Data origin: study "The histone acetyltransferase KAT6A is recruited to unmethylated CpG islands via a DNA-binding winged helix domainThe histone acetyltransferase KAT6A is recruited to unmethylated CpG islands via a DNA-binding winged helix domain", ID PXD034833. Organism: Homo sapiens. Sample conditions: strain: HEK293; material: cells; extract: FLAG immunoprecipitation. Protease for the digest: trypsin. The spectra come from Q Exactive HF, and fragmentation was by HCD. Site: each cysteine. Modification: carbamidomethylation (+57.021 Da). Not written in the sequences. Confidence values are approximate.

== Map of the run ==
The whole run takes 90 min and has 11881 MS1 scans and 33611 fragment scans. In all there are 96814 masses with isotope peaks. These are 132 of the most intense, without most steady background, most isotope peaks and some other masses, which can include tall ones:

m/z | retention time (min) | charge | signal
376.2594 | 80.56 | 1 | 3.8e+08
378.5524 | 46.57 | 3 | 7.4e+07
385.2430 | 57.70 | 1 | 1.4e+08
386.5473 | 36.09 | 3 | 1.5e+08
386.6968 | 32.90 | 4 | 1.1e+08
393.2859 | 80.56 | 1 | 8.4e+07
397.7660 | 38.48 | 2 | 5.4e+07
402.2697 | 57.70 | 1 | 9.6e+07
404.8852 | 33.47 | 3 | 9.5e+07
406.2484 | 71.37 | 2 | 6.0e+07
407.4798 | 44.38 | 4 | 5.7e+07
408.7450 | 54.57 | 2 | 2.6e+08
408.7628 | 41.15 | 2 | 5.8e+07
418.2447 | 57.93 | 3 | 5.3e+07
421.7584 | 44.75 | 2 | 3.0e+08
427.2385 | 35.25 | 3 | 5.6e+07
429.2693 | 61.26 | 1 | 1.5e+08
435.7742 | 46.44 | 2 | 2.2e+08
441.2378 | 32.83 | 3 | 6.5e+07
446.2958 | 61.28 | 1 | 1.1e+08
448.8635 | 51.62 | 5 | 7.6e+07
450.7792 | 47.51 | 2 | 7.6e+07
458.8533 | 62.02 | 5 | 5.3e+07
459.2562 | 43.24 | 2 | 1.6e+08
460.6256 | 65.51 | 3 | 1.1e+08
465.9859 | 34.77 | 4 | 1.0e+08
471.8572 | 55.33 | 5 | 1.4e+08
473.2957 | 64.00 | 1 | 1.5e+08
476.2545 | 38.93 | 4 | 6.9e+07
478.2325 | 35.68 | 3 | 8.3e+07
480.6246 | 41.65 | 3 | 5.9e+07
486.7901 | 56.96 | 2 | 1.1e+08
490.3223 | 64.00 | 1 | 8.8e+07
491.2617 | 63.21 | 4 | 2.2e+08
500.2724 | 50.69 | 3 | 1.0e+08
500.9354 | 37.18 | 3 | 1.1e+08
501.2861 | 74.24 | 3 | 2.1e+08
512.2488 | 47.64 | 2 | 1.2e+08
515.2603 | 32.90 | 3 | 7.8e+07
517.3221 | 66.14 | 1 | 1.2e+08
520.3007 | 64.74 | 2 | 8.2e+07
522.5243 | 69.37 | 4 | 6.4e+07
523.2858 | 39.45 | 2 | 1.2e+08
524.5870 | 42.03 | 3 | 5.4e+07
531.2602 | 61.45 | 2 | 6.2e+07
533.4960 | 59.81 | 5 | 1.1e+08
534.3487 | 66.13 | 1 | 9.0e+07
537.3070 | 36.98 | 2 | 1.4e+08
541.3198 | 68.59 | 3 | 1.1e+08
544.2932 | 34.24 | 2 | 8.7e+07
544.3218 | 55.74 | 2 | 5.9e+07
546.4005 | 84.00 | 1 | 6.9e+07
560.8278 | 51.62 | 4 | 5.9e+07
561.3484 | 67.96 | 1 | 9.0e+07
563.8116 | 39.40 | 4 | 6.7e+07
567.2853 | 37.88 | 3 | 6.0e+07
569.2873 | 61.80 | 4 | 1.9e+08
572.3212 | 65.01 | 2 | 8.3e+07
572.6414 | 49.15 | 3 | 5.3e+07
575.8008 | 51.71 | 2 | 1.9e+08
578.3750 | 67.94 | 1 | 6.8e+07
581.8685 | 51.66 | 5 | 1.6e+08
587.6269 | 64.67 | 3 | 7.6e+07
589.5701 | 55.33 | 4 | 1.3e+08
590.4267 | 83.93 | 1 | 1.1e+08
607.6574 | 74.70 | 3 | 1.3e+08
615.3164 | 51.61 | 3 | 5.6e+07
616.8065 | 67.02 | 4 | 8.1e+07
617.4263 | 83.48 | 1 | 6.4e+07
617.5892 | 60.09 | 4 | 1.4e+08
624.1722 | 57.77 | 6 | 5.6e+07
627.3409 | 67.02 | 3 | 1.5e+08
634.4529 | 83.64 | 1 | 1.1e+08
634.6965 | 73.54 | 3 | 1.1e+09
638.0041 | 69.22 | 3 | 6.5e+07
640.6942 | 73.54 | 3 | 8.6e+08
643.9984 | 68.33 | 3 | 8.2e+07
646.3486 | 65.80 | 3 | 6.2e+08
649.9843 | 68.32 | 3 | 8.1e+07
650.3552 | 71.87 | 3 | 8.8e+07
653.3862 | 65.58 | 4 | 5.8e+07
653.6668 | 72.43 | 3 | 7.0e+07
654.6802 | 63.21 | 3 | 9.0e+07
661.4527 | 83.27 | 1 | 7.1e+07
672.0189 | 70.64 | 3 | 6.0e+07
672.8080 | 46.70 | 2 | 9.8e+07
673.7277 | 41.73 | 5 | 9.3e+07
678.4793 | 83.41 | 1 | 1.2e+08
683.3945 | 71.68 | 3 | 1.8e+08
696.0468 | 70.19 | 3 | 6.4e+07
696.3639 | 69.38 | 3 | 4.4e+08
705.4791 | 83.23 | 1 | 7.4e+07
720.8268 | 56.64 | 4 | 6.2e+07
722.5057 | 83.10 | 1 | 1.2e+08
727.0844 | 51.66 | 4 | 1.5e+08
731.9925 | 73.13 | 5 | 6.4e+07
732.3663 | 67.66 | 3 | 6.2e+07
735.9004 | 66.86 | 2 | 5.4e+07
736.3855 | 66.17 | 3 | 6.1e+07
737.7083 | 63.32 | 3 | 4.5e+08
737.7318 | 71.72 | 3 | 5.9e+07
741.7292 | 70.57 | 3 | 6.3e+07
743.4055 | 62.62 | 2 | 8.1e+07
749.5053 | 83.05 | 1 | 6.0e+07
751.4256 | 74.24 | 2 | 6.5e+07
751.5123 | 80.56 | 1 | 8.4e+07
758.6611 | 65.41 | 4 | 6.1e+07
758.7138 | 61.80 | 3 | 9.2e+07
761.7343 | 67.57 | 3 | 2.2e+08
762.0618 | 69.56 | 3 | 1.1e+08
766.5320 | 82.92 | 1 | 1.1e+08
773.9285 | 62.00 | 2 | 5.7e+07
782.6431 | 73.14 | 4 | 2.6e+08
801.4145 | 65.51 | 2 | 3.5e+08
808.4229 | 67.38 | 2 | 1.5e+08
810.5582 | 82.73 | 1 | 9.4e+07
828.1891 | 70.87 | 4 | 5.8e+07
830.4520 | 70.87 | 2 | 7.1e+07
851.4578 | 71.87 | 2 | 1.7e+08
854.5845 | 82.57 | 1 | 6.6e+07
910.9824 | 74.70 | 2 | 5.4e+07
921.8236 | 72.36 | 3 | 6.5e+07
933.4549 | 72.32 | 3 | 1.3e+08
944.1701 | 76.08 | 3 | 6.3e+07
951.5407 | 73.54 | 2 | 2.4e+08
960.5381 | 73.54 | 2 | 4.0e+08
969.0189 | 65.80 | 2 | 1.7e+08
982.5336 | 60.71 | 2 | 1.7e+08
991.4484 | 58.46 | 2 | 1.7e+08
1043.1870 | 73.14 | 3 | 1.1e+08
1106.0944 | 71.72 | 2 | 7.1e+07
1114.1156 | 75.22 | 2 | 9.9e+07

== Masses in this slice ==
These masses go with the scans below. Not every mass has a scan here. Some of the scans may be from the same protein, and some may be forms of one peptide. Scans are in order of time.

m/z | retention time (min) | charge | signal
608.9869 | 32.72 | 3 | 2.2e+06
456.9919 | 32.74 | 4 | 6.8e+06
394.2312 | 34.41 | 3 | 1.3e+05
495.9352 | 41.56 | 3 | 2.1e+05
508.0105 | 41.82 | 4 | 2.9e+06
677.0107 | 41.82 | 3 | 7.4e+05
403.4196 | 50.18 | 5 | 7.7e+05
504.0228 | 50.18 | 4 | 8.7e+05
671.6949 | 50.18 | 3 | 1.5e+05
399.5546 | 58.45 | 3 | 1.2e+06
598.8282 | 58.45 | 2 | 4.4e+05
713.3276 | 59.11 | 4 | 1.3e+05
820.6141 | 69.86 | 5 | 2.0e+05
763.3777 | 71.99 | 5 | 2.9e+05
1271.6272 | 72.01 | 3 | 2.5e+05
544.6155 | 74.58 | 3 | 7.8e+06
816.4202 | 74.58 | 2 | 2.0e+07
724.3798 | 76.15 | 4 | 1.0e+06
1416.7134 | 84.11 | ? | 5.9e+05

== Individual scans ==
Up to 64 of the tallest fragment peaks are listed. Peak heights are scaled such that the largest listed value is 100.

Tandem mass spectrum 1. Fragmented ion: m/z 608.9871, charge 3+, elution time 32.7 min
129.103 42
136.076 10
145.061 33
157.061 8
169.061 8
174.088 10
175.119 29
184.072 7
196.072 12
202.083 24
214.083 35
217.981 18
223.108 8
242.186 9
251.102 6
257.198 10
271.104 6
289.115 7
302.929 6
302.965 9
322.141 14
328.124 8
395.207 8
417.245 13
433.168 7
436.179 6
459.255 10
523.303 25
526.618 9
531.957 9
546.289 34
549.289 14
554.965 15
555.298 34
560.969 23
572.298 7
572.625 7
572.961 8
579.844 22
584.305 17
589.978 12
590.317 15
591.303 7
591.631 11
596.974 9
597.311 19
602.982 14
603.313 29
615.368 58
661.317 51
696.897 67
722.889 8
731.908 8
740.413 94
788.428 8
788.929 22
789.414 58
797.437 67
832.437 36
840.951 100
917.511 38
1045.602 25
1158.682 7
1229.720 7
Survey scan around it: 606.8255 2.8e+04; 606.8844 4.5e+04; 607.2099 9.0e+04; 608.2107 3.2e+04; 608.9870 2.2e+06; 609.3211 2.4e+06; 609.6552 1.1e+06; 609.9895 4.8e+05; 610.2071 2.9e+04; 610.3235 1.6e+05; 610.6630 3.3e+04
What each peak is: 136.076 imm(Y) | 145.061 b(2) | 174.088 internal SN-CO | 175.119 y(1) | 184.072 internal SN-H2O | 202.083 internal SN | 214.083 b(3)-H2O | 223.108 internal SY-CO | 242.186 internal IK | 251.102 internal SY | 257.198 internal KK | 271.104 internal SSN-H2O | 289.115 internal SSN | 322.141 internal SYA | 328.124 b(4)-H2O | 395.207 y(6) 2+ | 417.245 y(3) | 433.168 b(5) | 459.255 y(7) 2+ | 523.303 y(8) 2+ | 531.957 y(13) 3+ | 546.289 y(4) | 560.969 y(14) 3+ | 579.844 y(9) 2+ | 589.978 y(15) 3+ | 590.317 y(15) 3+ isotope | 602.982 precursor-H2O 3+ | 603.313 precursor-NH3 3+ | 615.368 y(10) 2+ | 661.317 y(5) | 696.897 y(11) 2+ | 731.908 y(12)-NH3 2+ | 740.413 y(12) 2+ | 788.428 y(13)-H2O 2+ | 788.929 y(13)-NH3 2+ | 789.414 y(6) | 797.437 y(13) 2+ | 832.437 y(14)-NH3 2+ | 840.951 y(14) 2+ | 917.511 y(7) | 1045.602 y(8) | 1158.682 y(9) | 1229.720 y(10)
Best match: GSSNSYAIKKKDELER
Certainty: 0.99
From: Small ribosomal subunit protein uS7 (RPS5, P46782)

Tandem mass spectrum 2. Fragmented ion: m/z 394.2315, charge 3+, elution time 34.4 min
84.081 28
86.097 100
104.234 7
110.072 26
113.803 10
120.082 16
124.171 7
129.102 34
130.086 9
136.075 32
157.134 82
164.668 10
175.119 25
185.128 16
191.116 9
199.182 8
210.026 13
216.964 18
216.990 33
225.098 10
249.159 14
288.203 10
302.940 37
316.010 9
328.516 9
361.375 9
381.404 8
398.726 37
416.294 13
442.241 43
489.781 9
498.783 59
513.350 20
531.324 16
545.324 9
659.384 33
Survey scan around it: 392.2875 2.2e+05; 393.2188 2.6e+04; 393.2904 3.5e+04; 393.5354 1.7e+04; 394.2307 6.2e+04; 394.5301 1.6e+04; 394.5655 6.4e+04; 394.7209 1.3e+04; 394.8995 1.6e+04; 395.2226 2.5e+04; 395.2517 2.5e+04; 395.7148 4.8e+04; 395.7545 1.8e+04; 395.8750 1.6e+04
What each peak is: 84.081 imm(K-NH3) | 86.097 imm(L/I) | 110.072 imm(H) | 157.134 a(2) | 175.119 y(1) | 185.128 b(2) | 225.098 internal SH | 288.203 y(2) | 398.726 y(6) 2+ | 416.294 y(3) | 442.241 y(7) 2+ | 489.781 y(8)-H2O 2+ | 498.783 y(8) 2+ | 531.324 y(4) | 659.384 y(5)
Best match: ALLSHQDKLR
Certainty: 0.99
From: E3 ubiquitin-protein ligase HERC2 (HERC2, O95714)

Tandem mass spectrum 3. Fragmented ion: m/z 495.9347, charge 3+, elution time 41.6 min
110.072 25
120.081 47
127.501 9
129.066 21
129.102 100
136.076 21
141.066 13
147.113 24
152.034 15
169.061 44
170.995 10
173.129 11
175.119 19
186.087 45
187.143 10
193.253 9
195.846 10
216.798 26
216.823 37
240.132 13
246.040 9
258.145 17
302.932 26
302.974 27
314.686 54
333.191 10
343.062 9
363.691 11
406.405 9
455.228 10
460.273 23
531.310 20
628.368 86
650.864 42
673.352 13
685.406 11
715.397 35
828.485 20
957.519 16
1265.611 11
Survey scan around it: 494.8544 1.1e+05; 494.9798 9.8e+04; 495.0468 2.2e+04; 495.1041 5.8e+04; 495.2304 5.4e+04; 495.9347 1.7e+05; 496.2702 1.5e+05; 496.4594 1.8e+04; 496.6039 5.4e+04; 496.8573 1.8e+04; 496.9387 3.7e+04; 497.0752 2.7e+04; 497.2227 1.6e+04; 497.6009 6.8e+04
What each peak is: 129.102 y(1)-H2O | 147.113 y(1) | 169.061 b(2)-NH3 | 186.087 b(2) | 240.132 internal PAA | 258.145 y(2)-H2O | 314.686 y(6) 2+ | 460.273 y(4) | 531.310 y(5) | 628.368 y(6) | 650.864 y(13) 2+ | 715.397 y(7) | 828.485 y(8) | 957.519 y(9)
Best match: GQGSAKELSPAALEK
Certainty: 0.99
From: Surfeit locus protein 6 (SURF6, O75683)

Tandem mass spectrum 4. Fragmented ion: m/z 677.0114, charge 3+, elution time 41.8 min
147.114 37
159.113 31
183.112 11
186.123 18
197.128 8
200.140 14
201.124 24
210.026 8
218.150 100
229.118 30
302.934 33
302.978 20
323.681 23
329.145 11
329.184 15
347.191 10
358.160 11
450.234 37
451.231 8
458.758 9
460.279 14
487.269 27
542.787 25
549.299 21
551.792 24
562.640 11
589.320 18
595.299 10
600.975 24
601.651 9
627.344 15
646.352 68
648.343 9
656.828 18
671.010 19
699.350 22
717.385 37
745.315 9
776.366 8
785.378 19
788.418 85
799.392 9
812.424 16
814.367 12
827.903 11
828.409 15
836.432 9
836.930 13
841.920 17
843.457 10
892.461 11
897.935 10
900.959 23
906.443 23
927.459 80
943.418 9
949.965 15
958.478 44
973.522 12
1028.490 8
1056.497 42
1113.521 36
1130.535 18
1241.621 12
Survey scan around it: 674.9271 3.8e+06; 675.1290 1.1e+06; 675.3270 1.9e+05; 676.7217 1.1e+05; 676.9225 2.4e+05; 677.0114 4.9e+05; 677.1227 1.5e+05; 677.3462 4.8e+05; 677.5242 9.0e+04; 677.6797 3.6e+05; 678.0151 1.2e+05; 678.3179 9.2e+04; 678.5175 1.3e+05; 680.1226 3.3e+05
What each peak is: 147.114 y(1) | 186.123 internal GK | 200.140 y(2)-H2O | 201.124 a(2) | 218.150 y(2) | 229.118 b(2) | 329.145 internal AQE | 329.184 y(3)-H2O | 347.191 y(3) | 358.160 b(3) | 458.758 y(8) 2+ | 460.279 y(4) | 487.269 y(9) 2+ | 542.787 y(10)-H2O 2+ | 551.792 y(10) 2+ | 589.320 y(5) | 600.975 y(16) 3+ | 627.344 b(5) | 656.828 b(12) 2+ | 671.010 precursor-H2O 3+ | 717.385 y(6) | 776.366 b(14)-H2O 2+ | 785.378 b(14) 2+ | 788.418 y(7) | 812.424 b(7) | 836.432 y(15) 2+ | 836.930 y(15) 2+ isotope | 841.920 b(15) 2+ | 892.461 y(16)-NH3 2+ | 897.935 b(16)-NH3 2+ | 900.959 y(16) 2+ | 906.443 b(16) 2+ | 927.459 b(8) | 949.965 y(17)-NH3 2+ | 958.478 y(17) 2+ | 973.522 y(9) | 1056.497 b(9) | 1113.521 b(10) | 1241.621 b(11)
Best match: LDELRGQDEGKAQELEAK
Certainty: 0.99
From: Surfeit locus protein 6 (SURF6, O75683)

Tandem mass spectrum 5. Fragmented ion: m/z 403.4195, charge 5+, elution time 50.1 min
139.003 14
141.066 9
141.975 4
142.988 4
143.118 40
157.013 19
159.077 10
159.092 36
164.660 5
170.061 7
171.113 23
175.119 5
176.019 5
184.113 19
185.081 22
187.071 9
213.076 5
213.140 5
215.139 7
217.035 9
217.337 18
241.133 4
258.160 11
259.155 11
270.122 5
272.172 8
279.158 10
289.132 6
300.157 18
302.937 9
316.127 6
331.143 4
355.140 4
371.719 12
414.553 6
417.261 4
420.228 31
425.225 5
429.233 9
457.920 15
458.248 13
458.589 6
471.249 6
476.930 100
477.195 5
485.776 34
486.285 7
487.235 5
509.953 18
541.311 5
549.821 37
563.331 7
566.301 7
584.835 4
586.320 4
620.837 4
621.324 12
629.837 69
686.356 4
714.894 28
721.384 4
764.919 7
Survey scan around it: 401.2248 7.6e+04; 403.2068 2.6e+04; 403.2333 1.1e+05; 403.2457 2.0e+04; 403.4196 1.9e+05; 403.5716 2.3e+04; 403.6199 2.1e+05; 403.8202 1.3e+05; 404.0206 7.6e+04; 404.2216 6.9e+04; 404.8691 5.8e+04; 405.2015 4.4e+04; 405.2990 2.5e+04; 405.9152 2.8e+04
What each peak is: 143.118 a(2) | 159.077 internal GE-CO | 159.092 imm(W) | 171.113 b(2) | 175.119 y(1) | 187.071 internal GE | 272.172 y(2) | 289.132 internal CK | 300.157 b(3) | 316.127 internal EW | 331.143 internal GLC | 371.719 y(6) 2+ | 420.228 y(10) 3+ | 429.233 y(7) 2+ | 457.920 y(11) 3+ | 476.930 y(12) 3+ | 485.776 y(8) 2+ | 509.953 y(13) 3+ | 541.311 y(9)-NH3 2+ | 549.821 y(9) 2+ | 620.837 y(10)-H2O 2+ | 621.324 y(10)-NH3 2+ | 629.837 y(10) 2+ | 714.894 y(12) 2+
Best match: LGEWVGLCKIDREGKPR
Certainty: 0.99
From: Small ribosomal subunit protein eS12 (RPS12, P25398)

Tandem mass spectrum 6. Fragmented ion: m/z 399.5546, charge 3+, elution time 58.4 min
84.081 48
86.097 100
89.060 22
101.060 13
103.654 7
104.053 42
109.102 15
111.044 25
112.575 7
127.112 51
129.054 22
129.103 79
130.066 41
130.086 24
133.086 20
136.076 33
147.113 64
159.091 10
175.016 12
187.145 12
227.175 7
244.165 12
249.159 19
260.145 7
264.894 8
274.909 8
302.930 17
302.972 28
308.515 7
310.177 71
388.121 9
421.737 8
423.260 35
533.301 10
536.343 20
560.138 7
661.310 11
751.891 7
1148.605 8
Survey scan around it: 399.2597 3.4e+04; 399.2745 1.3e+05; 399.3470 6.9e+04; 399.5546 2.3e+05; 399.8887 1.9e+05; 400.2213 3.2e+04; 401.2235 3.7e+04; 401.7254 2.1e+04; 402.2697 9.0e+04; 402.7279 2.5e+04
What each peak is: 84.081 imm(K-NH3) | 86.097 imm(L/I) | 104.053 imm(M) | 129.103 y(1)-H2O | 130.086 y(1)-NH3 | 136.076 imm(Y) | 147.113 y(1) | 159.091 imm(W) | 227.175 internal LL | 260.145 b(2) | 310.177 y(2) | 423.260 y(3) | 533.301 y(8) 2+ | 536.343 y(4) | 661.310 b(5)
Best match: MKWTNLLYK
Certainty: 0.99
From: Surfeit locus protein 6 (SURF6, O75683)

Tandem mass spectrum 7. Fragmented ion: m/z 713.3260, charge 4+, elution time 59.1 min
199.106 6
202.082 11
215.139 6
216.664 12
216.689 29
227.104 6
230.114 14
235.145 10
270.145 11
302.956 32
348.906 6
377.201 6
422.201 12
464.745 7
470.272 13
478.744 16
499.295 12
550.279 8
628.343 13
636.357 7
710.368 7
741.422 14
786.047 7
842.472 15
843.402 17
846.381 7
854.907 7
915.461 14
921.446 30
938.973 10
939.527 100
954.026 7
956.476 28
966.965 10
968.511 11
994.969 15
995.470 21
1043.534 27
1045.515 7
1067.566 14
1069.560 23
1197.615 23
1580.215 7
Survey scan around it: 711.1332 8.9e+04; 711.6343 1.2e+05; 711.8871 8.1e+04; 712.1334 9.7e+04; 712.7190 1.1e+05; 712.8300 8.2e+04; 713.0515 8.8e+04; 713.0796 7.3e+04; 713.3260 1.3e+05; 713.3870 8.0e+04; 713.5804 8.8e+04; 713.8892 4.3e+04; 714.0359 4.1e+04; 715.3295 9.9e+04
What each peak is: 422.201 b(7) 2+ | 470.272 b(4) | 478.744 b(8) 2+ | 843.402 b(7) | 956.476 b(8) | 994.969 y(18)-H2O 2+ | 995.470 y(18)-NH3 2+ | 1197.615 b(11)
Best match: IRAEEEDLAAVPFLASDN[Deamidated]EEEEDEK selected as M+1
Certainty: 0.55
Other candidates: IRAEEEDLAAVPFLASDNEEEEDEK selected as M+2 (confidence 0.05)
Deamidation and a 13C precursor both add about 1 Da.
From: E3 ubiquitin-protein ligase HERC2 (HERC2, O95714), if the peptide is right

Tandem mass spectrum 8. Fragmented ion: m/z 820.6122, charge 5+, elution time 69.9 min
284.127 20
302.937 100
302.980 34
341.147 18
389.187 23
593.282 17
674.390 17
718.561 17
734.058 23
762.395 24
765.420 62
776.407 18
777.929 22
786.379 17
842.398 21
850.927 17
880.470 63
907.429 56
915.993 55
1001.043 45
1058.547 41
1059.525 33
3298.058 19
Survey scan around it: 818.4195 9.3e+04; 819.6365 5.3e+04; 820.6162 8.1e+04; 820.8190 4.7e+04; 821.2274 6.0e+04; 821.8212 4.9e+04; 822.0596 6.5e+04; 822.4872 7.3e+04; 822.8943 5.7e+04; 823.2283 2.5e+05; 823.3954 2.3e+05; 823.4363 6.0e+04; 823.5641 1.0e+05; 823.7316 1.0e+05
What each peak is: 284.127 internal PAD | 341.147 internal PADG | 765.420 y(13) 2+ | 786.379 b(15) 2+ | 880.470 y(15) 2+ | 907.429 b(18) 2+ | 915.993 y(16) 2+ | 1001.043 y(18) 2+ | 1058.547 y(19) 2+
Best match: RPEAAKEEAAWASSSAGNPADGLATEPESVFALDVLRQR selected as M+2
Certainty: 0.60
From: Surfeit locus protein 6 (SURF6, O75683), if the peptide is right

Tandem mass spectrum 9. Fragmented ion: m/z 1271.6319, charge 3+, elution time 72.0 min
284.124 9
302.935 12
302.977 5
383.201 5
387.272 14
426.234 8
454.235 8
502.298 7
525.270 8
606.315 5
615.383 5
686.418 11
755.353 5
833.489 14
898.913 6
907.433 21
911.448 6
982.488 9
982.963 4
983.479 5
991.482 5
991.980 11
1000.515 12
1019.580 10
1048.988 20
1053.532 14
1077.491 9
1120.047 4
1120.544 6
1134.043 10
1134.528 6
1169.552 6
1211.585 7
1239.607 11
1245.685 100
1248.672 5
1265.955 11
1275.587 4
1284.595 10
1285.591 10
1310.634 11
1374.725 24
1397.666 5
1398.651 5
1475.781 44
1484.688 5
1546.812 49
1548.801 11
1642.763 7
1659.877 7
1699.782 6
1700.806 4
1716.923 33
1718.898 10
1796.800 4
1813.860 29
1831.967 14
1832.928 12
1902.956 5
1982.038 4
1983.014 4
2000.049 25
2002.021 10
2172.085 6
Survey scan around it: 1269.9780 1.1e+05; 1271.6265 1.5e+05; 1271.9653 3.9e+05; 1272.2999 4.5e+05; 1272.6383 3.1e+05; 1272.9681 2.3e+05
What each peak is: 284.124 internal PAD | 383.201 b(3) | 387.272 y(3) | 454.235 b(4) | 502.298 y(4) | 525.270 b(5) | 615.383 y(5) | 686.418 y(6) | 833.489 y(7) | 898.913 b(18)-NH3 2+ | 907.433 b(18) 2+ | 911.448 b(8) | 982.488 b(9) | 982.963 b(20)-NH3 2+ | 991.482 b(20) 2+ | 991.980 b(20) 2+ isotope | 1000.515 y(19) 2+ | 1019.580 y(9) | 1048.988 b(21) 2+ | 1053.532 b(10) | 1077.491 b(22) 2+ | 1134.043 b(23) 2+ | 1169.552 b(24) 2+ | 1211.585 b(25)-NH3 2+ | 1239.607 b(11) | 1245.685 y(11) | 1265.955 precursor-NH3 3+ | 1275.587 b(26)-H2O 2+ | 1284.595 b(26) 2+ | 1310.634 b(12) | 1374.725 y(12) | 1397.666 b(13) | 1475.781 y(13) | 1484.688 b(14) | 1546.812 y(14) | 1642.763 b(16) | 1659.877 y(15) | 1699.782 b(17) | 1716.923 y(16) | 1796.800 b(18)-NH3 | 1813.860 b(18) | 1831.967 y(17) | 1902.956 y(18) | 1982.038 y(19)-H2O | 1983.014 y(19)-NH3 | 2000.049 y(19)
Best match: RPEAAKEEAAWASSSAGNPADGLATEPESVFALDVLR
Certainty: 0.99
From: Surfeit locus protein 6 (SURF6, O75683)

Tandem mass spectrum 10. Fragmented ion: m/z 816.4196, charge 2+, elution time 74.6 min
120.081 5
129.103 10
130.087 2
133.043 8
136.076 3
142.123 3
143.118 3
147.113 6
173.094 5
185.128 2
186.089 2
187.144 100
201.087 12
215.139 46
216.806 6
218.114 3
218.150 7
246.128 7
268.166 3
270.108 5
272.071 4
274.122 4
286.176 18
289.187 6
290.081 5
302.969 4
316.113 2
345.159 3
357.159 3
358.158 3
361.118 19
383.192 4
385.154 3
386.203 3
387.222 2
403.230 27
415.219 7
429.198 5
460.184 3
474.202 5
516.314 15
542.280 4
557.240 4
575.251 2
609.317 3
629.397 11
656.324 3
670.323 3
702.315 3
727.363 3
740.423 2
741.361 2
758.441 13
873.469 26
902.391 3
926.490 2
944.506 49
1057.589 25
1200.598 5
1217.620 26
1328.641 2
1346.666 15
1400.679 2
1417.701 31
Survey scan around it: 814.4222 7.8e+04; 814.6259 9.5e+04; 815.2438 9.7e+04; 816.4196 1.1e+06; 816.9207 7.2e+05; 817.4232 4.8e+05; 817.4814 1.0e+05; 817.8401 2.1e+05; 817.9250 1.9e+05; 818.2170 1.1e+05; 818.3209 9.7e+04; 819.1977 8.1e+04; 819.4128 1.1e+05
What each peak is: 129.103 y(1)-H2O | 130.087 y(1)-NH3 | 133.043 imm(C(cam)) | 147.113 y(1) | 173.094 internal AE-CO | 185.128 internal IA | 186.089 internal NA | 187.144 a(2) | 201.087 internal AE | 215.139 b(2) | 218.150 y(2) | 246.128 internal CL-CO | 268.166 b(3)-H2O | 272.071 internal EC-H2O | 274.122 internal CL | 286.176 b(3) | 289.187 y(3) | 290.081 internal EC | 316.113 internal ADE | 345.159 internal CLA | 361.118 internal AEC | 386.203 y(4)-NH3 | 387.222 a(4) | 403.230 y(4) | 415.219 b(4) | 429.198 internal LADE | 460.184 internal CLAD | 474.202 internal IAEC | 516.314 y(5) | 557.240 b(5)-H2O | 575.251 b(5) | 609.317 y(11) 2+ | 629.397 y(6) | 670.323 b(6)-H2O | 740.423 y(7)-H2O | 741.361 b(7)-H2O | 758.441 y(7) | 873.469 y(8) | 926.490 y(9)-H2O | 944.506 y(9) | 1057.589 y(10) | 1200.598 y(11)-NH3 | 1217.620 y(11) | 1328.641 y(12)-H2O | 1346.666 y(12) | 1400.679 y(13)-NH3 | 1417.701 y(13)
Best match: TIAECLADELINAAK
Certainty: 0.99
From: Small ribosomal subunit protein uS7 (RPS5, P46782)

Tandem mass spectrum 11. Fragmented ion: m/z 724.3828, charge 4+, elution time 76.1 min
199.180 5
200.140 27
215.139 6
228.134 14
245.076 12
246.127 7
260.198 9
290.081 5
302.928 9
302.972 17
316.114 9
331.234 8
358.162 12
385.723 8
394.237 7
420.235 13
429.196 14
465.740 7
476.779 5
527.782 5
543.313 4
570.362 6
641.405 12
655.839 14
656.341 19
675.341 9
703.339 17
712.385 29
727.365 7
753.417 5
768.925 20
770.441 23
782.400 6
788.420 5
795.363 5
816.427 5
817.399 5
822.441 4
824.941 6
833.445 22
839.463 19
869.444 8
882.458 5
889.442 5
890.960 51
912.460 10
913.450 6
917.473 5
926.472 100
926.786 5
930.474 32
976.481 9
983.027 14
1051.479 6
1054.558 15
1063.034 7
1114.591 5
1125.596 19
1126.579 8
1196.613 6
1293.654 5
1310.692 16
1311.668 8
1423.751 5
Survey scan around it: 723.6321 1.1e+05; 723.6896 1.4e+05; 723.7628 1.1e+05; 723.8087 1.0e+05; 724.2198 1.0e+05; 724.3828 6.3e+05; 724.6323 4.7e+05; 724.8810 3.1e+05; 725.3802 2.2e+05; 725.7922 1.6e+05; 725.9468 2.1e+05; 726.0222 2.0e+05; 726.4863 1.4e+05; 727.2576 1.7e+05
What each peak is: 200.140 a(2) | 215.139 internal TI | 228.134 b(2) | 245.076 internal DE | 260.198 y(2) | 290.081 internal EC | 316.114 internal ADE | 331.234 y(3) | 358.162 internal DEL | 385.723 b(7) 2+ | 429.196 internal LADE | 465.740 b(8) 2+ | 527.782 y(10) 2+ | 570.362 b(5) | 641.405 b(6) | 655.839 y(13) 2+ | 656.341 y(13) 2+ isotope | 712.385 y(14) 2+ | 727.365 b(13)-H2O 2+ | 753.417 b(7)-NH3 | 768.925 y(15) 2+ | 770.441 b(7) | 782.400 y(7) | 824.941 y(16)-NH3 2+ | 833.445 y(16) 2+ | 869.444 y(8) | 882.458 y(17)-NH3 2+ | 890.960 y(17) 2+ | 912.460 b(8)-H2O | 913.450 b(8)-NH3 | 917.473 y(18)-H2O 2+ | 926.472 y(9) | 930.474 b(8) | 983.027 y(19) 2+ | 1054.558 y(10) | 1063.034 y(20) 2+ | 1114.591 b(10) | 1125.596 y(11) | 1196.613 y(12) | 1293.654 y(13)-NH3 | 1310.692 y(13) | 1423.751 y(14)
Best match: NIKTIAECLADELINAAKGSSNSYAIK
Certainty: 0.90
From: Small ribosomal subunit protein uS7 (RPS5, P46782)

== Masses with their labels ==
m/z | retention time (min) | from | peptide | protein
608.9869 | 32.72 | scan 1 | GSSNSYAIKKKDELER | RPS5
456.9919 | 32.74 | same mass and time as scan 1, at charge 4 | GSSNSYAIKKKDELER | RPS5
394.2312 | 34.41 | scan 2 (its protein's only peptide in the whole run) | ALLSHQDKLR | HERC2 (rests on one peptide)
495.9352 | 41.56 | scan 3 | GQGSAKELSPAALEK | SURF6
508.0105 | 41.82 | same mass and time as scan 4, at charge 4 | LDELRGQDEGKAQELEAK | SURF6
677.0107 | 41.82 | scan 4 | LDELRGQDEGKAQELEAK | SURF6
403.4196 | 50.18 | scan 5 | LGEWVGLCKIDREGKPR | RPS12
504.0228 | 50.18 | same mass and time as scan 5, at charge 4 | LGEWVGLCKIDREGKPR | RPS12
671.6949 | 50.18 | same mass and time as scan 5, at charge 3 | LGEWVGLCKIDREGKPR | RPS12
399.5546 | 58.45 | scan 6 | MKWTNLLYK | SURF6
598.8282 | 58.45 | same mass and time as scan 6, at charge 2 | MKWTNLLYK | SURF6
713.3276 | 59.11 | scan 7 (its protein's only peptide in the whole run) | IRAEEEDLAAVPFLASDN[Deamidated]EEEEDEK selected as M+1 (uncertain) | HERC2, if the peptide is right (rests on one peptide)
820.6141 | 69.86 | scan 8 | RPEAAKEEAAWASSSAGNPADGLATEPESVFALDVLRQR selected as M+2 (uncertain) | SURF6, if the peptide is right
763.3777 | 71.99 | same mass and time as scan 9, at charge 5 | RPEAAKEEAAWASSSAGNPADGLATEPESVFALDVLR | SURF6
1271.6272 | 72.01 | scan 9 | RPEAAKEEAAWASSSAGNPADGLATEPESVFALDVLR | SURF6
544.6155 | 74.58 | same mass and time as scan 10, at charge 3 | TIAECLADELINAAK | RPS5
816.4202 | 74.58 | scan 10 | TIAECLADELINAAK | RPS5
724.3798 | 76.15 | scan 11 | NIKTIAECLADELINAAKGSSNSYAIK | RPS5
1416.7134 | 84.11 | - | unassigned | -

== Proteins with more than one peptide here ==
- Scans 1, 10 and 11: 3 peptides of Small ribosomal subunit protein uS7 (RPS5, P46782). These scans cover residues 165-198 of its 204 residues.
- Scans 3, 4, 6 and 9: 4 peptides of Surfeit locus protein 6 (SURF6, O75683). These scans cover residues 82-118, 130-144 and 250-276 of its 361 residues. Scan 8 may belong here too.